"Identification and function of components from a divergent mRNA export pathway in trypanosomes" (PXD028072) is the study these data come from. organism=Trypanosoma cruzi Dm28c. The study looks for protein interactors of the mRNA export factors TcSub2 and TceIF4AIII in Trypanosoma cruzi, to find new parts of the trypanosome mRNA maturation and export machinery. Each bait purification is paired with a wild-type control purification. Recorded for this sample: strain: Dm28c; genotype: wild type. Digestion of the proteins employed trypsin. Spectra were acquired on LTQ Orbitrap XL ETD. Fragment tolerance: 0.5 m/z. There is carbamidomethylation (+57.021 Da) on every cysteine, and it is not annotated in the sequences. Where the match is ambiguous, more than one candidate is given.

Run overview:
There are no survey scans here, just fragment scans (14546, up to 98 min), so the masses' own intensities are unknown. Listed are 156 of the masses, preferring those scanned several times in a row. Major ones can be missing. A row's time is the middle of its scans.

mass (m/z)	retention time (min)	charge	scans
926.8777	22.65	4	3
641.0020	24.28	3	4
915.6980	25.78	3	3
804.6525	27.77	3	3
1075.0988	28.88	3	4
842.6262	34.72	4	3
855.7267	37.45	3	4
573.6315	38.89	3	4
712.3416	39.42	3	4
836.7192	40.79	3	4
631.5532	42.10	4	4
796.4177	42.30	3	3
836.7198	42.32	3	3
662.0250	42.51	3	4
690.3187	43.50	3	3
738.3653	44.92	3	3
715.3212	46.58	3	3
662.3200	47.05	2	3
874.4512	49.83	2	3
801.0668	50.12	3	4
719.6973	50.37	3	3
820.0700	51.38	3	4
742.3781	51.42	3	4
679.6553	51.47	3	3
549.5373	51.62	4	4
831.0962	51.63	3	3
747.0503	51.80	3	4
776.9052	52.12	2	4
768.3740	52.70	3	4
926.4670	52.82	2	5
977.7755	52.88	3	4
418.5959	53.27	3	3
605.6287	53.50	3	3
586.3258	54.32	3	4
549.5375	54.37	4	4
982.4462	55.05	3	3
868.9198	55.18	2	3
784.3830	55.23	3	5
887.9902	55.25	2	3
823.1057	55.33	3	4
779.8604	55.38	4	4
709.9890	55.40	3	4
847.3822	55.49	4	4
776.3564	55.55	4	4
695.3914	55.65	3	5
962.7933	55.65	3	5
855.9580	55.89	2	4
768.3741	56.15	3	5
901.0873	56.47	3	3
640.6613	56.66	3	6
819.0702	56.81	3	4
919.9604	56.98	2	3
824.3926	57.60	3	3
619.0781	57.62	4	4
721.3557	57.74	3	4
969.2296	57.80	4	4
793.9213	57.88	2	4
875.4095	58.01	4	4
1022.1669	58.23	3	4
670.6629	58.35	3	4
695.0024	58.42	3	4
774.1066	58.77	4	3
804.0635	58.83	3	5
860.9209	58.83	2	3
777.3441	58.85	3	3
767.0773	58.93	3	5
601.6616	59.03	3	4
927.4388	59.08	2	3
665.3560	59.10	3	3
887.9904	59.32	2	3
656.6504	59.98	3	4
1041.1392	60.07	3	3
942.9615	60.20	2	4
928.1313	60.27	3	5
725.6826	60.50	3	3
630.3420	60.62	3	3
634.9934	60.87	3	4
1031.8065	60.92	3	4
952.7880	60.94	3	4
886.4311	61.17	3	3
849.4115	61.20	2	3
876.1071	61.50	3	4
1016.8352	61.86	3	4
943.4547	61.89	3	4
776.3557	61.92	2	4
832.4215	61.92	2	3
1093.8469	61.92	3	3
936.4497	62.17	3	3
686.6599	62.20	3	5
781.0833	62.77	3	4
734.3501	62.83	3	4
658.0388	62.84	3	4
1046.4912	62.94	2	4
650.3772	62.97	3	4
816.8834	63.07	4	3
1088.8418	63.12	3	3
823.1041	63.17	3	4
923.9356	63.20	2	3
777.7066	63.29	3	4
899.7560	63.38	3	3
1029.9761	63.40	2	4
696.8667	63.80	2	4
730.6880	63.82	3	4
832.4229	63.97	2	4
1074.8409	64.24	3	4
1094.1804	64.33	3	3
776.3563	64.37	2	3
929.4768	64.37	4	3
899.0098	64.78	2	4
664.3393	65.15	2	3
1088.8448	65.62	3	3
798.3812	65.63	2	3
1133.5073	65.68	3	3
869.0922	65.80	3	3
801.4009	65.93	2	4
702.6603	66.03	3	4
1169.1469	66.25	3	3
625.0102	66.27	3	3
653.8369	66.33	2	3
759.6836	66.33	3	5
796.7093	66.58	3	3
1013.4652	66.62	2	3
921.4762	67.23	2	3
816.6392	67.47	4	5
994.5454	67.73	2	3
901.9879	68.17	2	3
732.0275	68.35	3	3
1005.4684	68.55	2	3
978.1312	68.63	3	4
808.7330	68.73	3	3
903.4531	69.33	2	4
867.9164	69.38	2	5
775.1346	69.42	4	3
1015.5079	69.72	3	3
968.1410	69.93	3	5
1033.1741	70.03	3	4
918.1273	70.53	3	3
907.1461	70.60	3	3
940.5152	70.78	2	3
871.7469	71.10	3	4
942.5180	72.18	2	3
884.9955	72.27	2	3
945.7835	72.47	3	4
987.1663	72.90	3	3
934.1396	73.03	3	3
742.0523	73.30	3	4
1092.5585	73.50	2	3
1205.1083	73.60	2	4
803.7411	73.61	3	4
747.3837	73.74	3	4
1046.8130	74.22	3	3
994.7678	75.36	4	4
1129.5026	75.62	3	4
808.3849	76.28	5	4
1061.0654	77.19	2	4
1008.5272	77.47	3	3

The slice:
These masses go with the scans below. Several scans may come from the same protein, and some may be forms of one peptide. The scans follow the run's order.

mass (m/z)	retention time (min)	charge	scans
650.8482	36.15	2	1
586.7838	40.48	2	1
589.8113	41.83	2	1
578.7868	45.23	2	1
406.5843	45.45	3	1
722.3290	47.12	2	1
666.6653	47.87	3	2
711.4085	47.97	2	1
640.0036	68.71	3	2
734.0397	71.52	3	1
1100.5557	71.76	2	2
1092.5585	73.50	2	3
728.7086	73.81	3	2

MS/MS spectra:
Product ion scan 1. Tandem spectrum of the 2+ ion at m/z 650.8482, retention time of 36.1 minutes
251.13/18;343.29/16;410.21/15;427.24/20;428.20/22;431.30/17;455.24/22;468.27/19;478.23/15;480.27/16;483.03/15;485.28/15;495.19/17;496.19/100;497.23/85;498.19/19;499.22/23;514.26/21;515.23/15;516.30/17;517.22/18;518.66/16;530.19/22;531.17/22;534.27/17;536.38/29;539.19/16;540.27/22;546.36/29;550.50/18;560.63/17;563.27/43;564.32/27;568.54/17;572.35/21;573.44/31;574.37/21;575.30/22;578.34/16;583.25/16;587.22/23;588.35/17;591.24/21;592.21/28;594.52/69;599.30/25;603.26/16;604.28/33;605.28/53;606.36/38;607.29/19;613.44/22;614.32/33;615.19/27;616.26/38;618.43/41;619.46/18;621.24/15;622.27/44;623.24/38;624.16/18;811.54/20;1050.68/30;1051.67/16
Labelled peaks: 536.38 is y4, 1050.68 is y9, 594.52 is y10^2 +H, 251.13 is b2 +LH, 550.50 is b5 +GEI, 1051.67 is y9 isotope
Peptide call: LHGEINTFIEK (confidence 0.65)
Source protein: Glutaredoxin domain-containing protein (TCDM_06702, V5DC17), if the peptide is right

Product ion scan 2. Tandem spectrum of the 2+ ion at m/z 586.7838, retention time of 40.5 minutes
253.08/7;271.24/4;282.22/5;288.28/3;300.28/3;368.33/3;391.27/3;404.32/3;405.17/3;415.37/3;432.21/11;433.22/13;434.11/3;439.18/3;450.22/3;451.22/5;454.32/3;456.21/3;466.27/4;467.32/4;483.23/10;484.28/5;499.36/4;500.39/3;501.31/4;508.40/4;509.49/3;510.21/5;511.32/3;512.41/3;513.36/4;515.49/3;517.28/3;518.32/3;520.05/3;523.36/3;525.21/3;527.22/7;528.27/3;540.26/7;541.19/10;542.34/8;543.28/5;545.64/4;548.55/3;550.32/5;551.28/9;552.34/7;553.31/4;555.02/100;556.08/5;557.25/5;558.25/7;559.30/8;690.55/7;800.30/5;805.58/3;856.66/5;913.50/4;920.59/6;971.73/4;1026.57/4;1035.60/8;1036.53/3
Labelled peaks: 690.55 is y6, 805.58 is y7 +D, 920.59 is y8 +D, 1035.60 is y9 +D, 253.08 is b2 +HD, 368.33 is b3 +D, 483.23 is b4 +D, 800.30 is b7 +LGM(+15.99), 913.50 is b8 +L, 1026.57 is b9 +L, 559.30 is y5-18, 1036.53 is y9 isotope
Peptide call: HDDDLGM(+15.99)LLK (confidence 0.90)
Source protein: Histone H2A (P35066)

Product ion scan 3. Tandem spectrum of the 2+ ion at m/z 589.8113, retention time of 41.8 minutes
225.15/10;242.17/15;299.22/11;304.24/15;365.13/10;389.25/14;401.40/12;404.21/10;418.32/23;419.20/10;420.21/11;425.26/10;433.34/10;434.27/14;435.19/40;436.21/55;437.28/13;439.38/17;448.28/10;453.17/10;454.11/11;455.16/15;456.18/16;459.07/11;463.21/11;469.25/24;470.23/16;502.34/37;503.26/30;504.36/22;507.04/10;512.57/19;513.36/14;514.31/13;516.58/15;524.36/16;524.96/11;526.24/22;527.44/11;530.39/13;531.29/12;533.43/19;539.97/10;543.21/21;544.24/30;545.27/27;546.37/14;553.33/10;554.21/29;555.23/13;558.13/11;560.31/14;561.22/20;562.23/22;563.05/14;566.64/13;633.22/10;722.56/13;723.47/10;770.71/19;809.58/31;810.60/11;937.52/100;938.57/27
Labelled peaks: 389.25 is y3 +TLR, 722.56 is y6 +FAD, 809.58 is y7 +S, 937.52 is y9 +GA, 533.43 is y10^2 +Q, 242.17 is b2 +IQ, 299.22 is b3 +G, 225.15 is b2-17, 439.38 is b5-18, 810.60 is y7 isotope, 938.57 is y9 isotope
Peptide call: IQGASFADTLR (confidence 0.99)
Source protein: Mitochondrial carrier protein (TCDM_09355, V5B5N3)

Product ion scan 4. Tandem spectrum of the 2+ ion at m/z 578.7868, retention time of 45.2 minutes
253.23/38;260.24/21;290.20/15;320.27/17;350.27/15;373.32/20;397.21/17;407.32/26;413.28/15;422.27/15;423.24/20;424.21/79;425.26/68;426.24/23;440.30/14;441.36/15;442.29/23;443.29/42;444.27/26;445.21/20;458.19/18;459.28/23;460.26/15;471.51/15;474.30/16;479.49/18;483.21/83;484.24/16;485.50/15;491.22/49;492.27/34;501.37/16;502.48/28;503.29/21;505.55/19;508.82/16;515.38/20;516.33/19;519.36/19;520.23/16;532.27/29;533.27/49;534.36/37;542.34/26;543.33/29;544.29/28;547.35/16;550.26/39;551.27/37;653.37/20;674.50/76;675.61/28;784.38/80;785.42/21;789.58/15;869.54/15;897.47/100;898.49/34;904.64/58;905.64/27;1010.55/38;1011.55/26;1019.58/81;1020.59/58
Relative to scan 2, this peptide measures about 15.99 Da lighter. The peaks in common include scan 2's b2 and b4. Moved by the same mass: that scan's b7 to 784.38, b8 to 897.47, b9 to 1010.55, y6 to 674.50, y7 to 789.58.
Labelled peaks: 260.24 is y2 +LK, 373.32 is y3 +L, 674.50 is y6 +LGM, 789.58 is y7 +D, 904.64 is y8 +D, 1019.58 is y9 +D, 253.23 is b2 +HD, 483.21 is b4 +DD, 653.37 is b6 +LG, 784.38 is b7 +M, 897.47 is b8 +L, 1010.55 is b9 +L, 350.27 is b3-18, 484.24 is b4 isotope, 675.61 is y6 isotope, 785.42 is b7 isotope, 898.49 is b8 isotope, 905.64 is y8 isotope, 1011.55 is b9 isotope, 1020.59 is y9 isotope
Peptide call: HDDDLGMLLK (confidence 0.99)
Source protein: Histone H2A (P35066)

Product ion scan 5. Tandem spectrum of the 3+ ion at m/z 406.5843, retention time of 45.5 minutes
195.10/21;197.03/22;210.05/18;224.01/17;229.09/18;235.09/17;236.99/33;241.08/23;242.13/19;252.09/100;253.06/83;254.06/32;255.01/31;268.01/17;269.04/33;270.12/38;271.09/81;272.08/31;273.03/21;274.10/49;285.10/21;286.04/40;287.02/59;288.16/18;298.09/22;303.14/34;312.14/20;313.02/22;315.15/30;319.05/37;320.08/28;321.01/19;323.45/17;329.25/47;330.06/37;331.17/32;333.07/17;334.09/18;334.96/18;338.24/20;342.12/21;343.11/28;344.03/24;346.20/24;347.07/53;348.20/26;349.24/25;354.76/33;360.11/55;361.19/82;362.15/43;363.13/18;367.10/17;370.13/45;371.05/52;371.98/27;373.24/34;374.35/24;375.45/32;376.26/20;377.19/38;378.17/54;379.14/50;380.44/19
Labelled peaks: 274.10 is y2 +VR
Peptide call: FKLLSNLQVR (confidence 0.70)
Source protein: 40S ribosomal protein S3 (C3747_193g64, A0A2V2X1A2), if the peptide is right

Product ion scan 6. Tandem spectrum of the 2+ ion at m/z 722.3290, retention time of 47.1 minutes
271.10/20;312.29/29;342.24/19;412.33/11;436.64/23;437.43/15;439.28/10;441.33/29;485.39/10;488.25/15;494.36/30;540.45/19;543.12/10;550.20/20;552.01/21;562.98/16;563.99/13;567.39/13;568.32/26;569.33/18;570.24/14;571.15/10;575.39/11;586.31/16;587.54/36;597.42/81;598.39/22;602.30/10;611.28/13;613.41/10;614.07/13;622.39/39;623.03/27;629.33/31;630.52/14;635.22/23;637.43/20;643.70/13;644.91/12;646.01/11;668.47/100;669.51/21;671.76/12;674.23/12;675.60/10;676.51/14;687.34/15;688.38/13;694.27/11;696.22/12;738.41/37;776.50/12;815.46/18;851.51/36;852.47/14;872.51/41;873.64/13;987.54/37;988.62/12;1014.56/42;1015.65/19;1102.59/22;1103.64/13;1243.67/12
Labelled peaks: 312.29 is y2 +HR, 441.33 is y3 +E, 540.45 is y4 +V, 597.42 is y5 +G, 668.47 is y6 +A, 815.46 is y7 +F, 872.51 is y8 +G, 987.54 is y9 +D, 494.36 is y9^2, 1102.59 is y10 +D, 552.01 is y10^2, 587.54 is y11^2 +A, 271.10 is b2 +(+27.99)-EL, 342.24 is b3 +A, 629.33 is b6 +DDG, 776.50 is b7 +F, 439.28 is b4-18, 611.28 is b6-18, 598.39 is y5 isotope, 630.52 is b6 isotope, 669.51 is y6 isotope, 873.64 is y8 isotope, 988.62 is y9 isotope, 1103.64 is y10 isotope
Peptide call: (+27.99)-ELADDGFAGVEHR (confidence 0.90)
Source protein: 40S ribosomal protein S3 (C3747_193g64, A0A2V2X1A2)

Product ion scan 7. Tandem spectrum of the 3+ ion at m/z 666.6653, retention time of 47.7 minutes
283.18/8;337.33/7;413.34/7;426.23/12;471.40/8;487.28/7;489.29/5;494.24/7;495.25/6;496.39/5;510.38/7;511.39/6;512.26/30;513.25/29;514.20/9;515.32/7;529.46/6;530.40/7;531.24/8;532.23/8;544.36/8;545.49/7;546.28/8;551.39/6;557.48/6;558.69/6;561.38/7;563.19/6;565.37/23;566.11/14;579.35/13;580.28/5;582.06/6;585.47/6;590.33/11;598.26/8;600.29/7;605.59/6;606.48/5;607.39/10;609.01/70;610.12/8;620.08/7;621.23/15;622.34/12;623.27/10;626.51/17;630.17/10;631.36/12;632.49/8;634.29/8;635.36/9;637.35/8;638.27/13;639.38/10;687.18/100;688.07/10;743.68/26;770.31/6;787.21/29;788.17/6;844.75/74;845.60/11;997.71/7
Labelled peaks: 565.37 is y10^2, 609.01 is y11^2 +S, 687.18 is y13^2 +GV, 743.68 is y14^2 +L, 787.21 is y15^2 +S, 844.75 is y16^2 +D, 426.23 is b3 +FYD, 626.51 is b5 +SL, 283.18 is a2
Peptide call: FYDSLGVSPDASVDEIKR (confidence 0.90)
Source protein: Heat shock protein DNAJ (TCDM_08977, V5BFK5)

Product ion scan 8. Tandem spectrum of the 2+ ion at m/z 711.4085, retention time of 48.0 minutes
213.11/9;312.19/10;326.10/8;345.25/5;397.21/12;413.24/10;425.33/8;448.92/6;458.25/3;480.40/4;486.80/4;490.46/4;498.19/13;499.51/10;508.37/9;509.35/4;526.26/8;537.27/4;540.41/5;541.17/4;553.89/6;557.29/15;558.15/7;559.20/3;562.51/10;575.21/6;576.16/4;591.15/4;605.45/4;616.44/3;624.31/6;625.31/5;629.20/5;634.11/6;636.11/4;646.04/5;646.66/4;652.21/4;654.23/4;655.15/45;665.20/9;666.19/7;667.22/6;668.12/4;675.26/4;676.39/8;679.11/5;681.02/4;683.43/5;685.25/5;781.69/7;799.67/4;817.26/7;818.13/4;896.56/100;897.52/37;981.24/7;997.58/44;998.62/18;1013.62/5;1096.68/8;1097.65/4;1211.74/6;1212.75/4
Labelled peaks: 345.25 is y3 +VAR, 458.25 is y4 +I, 557.29 is y5 +V, 896.56 is y8 +PNQ, 448.92 is y8^2, 997.58 is y9 +T, 499.51 is y9^2, 1096.68 is y10 +V, 1211.74 is y11 +D, 655.15 is y12^2 +P, 326.10 is b3 +LPD, 425.33 is b4 +V, 526.26 is b5 +T, 508.37 is b5-18, 397.21 is a4, 498.19 is a5, 509.35 is b5-18 isotope, 558.15 is y5 isotope, 897.52 is y8 isotope, 998.62 is y9 isotope, 1097.65 is y10 isotope, 1212.75 is y11 isotope
Peptide call: LPDVTPNQVIVAR (confidence 0.99)
Source protein: Flagellar radial spoke protein (TCDM_03024, V5B4W9)

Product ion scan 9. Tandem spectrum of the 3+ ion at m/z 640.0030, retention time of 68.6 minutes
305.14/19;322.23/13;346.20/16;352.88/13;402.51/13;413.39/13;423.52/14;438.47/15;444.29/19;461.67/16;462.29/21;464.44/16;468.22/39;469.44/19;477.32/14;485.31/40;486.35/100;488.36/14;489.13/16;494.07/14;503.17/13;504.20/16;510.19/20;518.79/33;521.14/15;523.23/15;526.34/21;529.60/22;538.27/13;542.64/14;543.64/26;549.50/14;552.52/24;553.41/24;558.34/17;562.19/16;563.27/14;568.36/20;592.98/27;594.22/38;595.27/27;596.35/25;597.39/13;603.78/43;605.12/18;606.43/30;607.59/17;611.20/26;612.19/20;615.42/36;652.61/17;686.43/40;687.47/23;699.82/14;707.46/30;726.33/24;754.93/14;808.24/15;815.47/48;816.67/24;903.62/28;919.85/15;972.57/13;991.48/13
Labelled peaks: 305.14 is y3 +TGK, 468.22 is y4 +Y, 615.42 is y5 +F, 686.43 is y6 +A, 815.47 is y7 +E, 606.43 is y11^2, 594.22 is b5, 707.46 is b6 +L, 903.62 is b8 +PV, 552.52 is b10^2 +SL, 652.61 is b12^2 +EA, 972.57 is b9-18, 687.47 is y6 isotope
Peptide call: DIVHELPVSLEAFYTGK (confidence 0.99)
Source protein: Heat shock protein DNAJ (TCDM_08977, V5BFK5)

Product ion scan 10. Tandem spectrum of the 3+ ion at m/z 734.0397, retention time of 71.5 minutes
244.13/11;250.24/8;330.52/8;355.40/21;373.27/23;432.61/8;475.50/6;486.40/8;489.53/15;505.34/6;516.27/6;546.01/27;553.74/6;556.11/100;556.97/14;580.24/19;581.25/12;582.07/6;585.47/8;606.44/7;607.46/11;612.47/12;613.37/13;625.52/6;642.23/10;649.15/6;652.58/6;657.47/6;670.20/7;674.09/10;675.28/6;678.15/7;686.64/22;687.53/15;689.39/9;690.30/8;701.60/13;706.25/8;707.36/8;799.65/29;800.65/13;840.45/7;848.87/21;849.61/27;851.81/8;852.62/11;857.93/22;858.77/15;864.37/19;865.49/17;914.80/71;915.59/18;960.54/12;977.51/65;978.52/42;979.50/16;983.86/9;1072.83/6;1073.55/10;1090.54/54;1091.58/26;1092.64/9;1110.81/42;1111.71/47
Labelled peaks: 373.27 is y3 +EPK, 486.40 is y4 +L, 585.47 is y5 +V, 686.64 is y6 +T, 1110.81 is y10, 556.11 is y10^2, 612.47 is y11^2 +L, 983.86 is y17^2, 606.44 is b5, 864.37 is b7 +EE, 977.51 is b8 +I, 1090.54 is b9 +L, 546.01 is b9^2, 701.60 is b12^2 +PDV, 857.93 is b15^2 +ITV, 914.80 is b16^2 +L, 960.54 is b8-17, 244.13 is y2 or y4^2, 799.65 is y7 or b14-18^2, 978.52 is b8 isotope, 1091.58 is b9 isotope
Peptide call: SM(+15.99)QNEEEILPDVITVLEPK (confidence 0.99)
Source protein: 40S ribosomal protein S3 (C3747_193g64, A0A2V2X1A2)

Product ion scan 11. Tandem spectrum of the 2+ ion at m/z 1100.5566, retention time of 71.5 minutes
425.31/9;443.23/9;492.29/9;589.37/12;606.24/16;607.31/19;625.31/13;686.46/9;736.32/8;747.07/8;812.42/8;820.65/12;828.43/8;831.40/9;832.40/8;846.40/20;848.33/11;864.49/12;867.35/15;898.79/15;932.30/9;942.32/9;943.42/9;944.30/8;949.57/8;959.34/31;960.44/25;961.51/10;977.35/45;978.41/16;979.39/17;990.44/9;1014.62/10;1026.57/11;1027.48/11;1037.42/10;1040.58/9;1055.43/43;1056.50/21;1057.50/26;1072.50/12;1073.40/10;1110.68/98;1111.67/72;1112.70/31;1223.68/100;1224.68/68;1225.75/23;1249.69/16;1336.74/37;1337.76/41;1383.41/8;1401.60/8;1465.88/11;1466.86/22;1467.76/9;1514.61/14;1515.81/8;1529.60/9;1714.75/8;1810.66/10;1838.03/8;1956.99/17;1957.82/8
The same neutral mass as scan 10, in a different charge state and at about the same time. Recurring here: scan 10's b5, b8, y6 and y10.
Labelled peaks: 686.46 is y6, 1110.68 is y10, 1223.68 is y11 +L, 1336.74 is y12 +I, 1465.88 is y13 +E, 1838.03 is y16 +NEE, 1057.50 is y18^2 +M(+15.99)Q, 606.24 is b5, 977.35 is b8 +EEI, 1401.60 is b12, 1514.61 is b13 +I, 1714.75 is b15 +TV, 1956.99 is b17 +LE, 846.40 is b7-18, 959.34 is b8-18, 1072.50 is b9-18, 978.41 is b8 isotope, 1111.67 is y10 isotope, 1224.68 is y11 isotope, 1515.81 is b13 isotope, 1957.82 is b17 isotope
Peptide call: SM(+15.99)QNEEEILPDVITVLEPK (confidence 0.99)
Source protein: 40S ribosomal protein S3 (C3747_193g64, A0A2V2X1A2)

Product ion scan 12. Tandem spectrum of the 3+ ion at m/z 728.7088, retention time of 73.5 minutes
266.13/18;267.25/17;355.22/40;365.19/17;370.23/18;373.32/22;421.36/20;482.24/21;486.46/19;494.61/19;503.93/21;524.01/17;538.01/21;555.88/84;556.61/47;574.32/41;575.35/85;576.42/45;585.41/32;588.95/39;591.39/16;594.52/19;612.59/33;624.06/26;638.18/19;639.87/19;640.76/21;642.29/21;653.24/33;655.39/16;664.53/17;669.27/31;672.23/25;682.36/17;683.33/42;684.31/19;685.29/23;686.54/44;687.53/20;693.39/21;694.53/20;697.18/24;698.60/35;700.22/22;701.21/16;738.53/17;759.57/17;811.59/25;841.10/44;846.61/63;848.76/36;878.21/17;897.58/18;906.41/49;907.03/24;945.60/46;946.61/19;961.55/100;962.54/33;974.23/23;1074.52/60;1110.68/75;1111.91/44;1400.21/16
Relative to scan 10, this peptide measures about 15.99 Da lighter. The peaks in common include that scan's y3, y4, y5, y6, y10, y10^2 and y11^2. Moved by the same mass, divided by the ion's charge: that scan's b8 to 961.55, b9 to 1074.52, b9^2 to 538.01, b12^2 to 693.39, b16^2 to 906.41.
Labelled peaks: 373.32 is y3 +EPK, 486.46 is y4 +L, 585.41 is y5 +V, 686.54 is y6 +T, 1110.68 is y10, 555.88 is y10^2, 612.59 is y11^2 +L, 669.27 is y12^2 +I, 961.55 is b8, 1074.52 is b9 +L, 538.01 is b9^2, 693.39 is b12^2 +PDV, 906.41 is b16^2, 841.10 is b15-18^2, 897.58 is b16-18^2, 687.53 is y6 isotope, 962.54 is b8 isotope
Peptide call: SMQNEEEILPDVITVLEPK (confidence 0.90)
Source protein: 40S ribosomal protein S3 (C3747_193g64, A0A2V2X1A2)

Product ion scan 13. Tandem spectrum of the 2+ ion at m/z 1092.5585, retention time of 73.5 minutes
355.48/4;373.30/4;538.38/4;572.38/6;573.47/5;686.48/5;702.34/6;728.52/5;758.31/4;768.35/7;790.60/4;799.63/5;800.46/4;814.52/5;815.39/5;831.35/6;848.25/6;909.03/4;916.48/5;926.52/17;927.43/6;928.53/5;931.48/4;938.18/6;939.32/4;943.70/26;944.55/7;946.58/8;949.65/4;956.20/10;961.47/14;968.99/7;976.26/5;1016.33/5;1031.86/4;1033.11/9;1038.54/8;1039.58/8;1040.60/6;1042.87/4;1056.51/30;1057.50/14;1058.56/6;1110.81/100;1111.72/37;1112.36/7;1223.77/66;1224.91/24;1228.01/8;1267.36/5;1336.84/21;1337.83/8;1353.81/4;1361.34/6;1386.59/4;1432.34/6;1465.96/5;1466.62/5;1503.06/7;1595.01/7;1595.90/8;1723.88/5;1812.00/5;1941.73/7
Same neutral mass as scan 12, in a different charge state and at about the same time. Recurring here: that scan's b8, y3, y6 and y10.
Labelled peaks: 373.30 is y3 +EPK, 686.48 is y6 +TVL, 799.63 is y7 +I, 1110.81 is y10 +PDV, 1223.77 is y11 +L, 1336.84 is y12 +I, 1465.96 is y13 +E, 1595.01 is y14 +E, 1723.88 is y15 +E, 848.25 is b7, 961.47 is b8 +I, 1812.00 is b16, 572.38 is b5-18, 702.34 is b6-17, 831.35 is b7-17, 1056.51 is b9-18, 1111.72 is y10 isotope, 1224.91 is y11 isotope, 1337.83 is y12 isotope, 1595.90 is y14 isotope
Peptide call: SMQNEEEILPDVITVLEPK (confidence 0.99)
Source protein: 40S ribosomal protein S3 (C3747_193g64, A0A2V2X1A2)

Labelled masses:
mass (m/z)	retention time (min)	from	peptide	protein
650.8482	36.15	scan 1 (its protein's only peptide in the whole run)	LHGEINTFIEK (uncertain)	Glutaredoxin domain-containing protein (V5DC17), if the peptide is right (rests on one peptide)
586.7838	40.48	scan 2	HDDDLGM(+15.99)LLK	Histone H2A (P35066)
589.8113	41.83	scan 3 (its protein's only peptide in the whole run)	IQGASFADTLR	Mitochondrial carrier protein (V5B5N3) (rests on one peptide)
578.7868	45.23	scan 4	HDDDLGMLLK	Histone H2A (P35066)
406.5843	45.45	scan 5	FKLLSNLQVR (uncertain)	40S ribosomal protein S3 (A0A2V2X1A2), if the peptide is right
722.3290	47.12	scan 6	(+27.99)-ELADDGFAGVEHR	40S ribosomal protein S3 (A0A2V2X1A2)
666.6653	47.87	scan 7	FYDSLGVSPDASVDEIKR	Heat shock protein DNAJ (V5BFK5)
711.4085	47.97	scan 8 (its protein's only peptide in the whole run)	LPDVTPNQVIVAR	Flagellar radial spoke protein (V5B4W9) (rests on one peptide)
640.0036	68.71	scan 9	DIVHELPVSLEAFYTGK	Heat shock protein DNAJ (V5BFK5)
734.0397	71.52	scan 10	SM(+15.99)QNEEEILPDVITVLEPK	40S ribosomal protein S3 (A0A2V2X1A2)
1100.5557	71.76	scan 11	SM(+15.99)QNEEEILPDVITVLEPK	40S ribosomal protein S3 (A0A2V2X1A2)
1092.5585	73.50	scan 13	SMQNEEEILPDVITVLEPK	40S ribosomal protein S3 (A0A2V2X1A2)
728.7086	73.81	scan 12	SMQNEEEILPDVITVLEPK	40S ribosomal protein S3 (A0A2V2X1A2)

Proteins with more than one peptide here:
- Scans 6, 10, 11, 12 and 13: 2 peptides of 40S ribosomal protein S3 (C3747_193g64, A0A2V2X1A2). These scans cover residues 27-39 and 192-210 of its 214 residues. Scan 5 may belong here too.
- Scans 7 and 9: 2 peptides of Heat shock protein DNAJ (TCDM_08977, V5BFK5). These scans cover residues 7-24 and 104-120 of its 399 residues.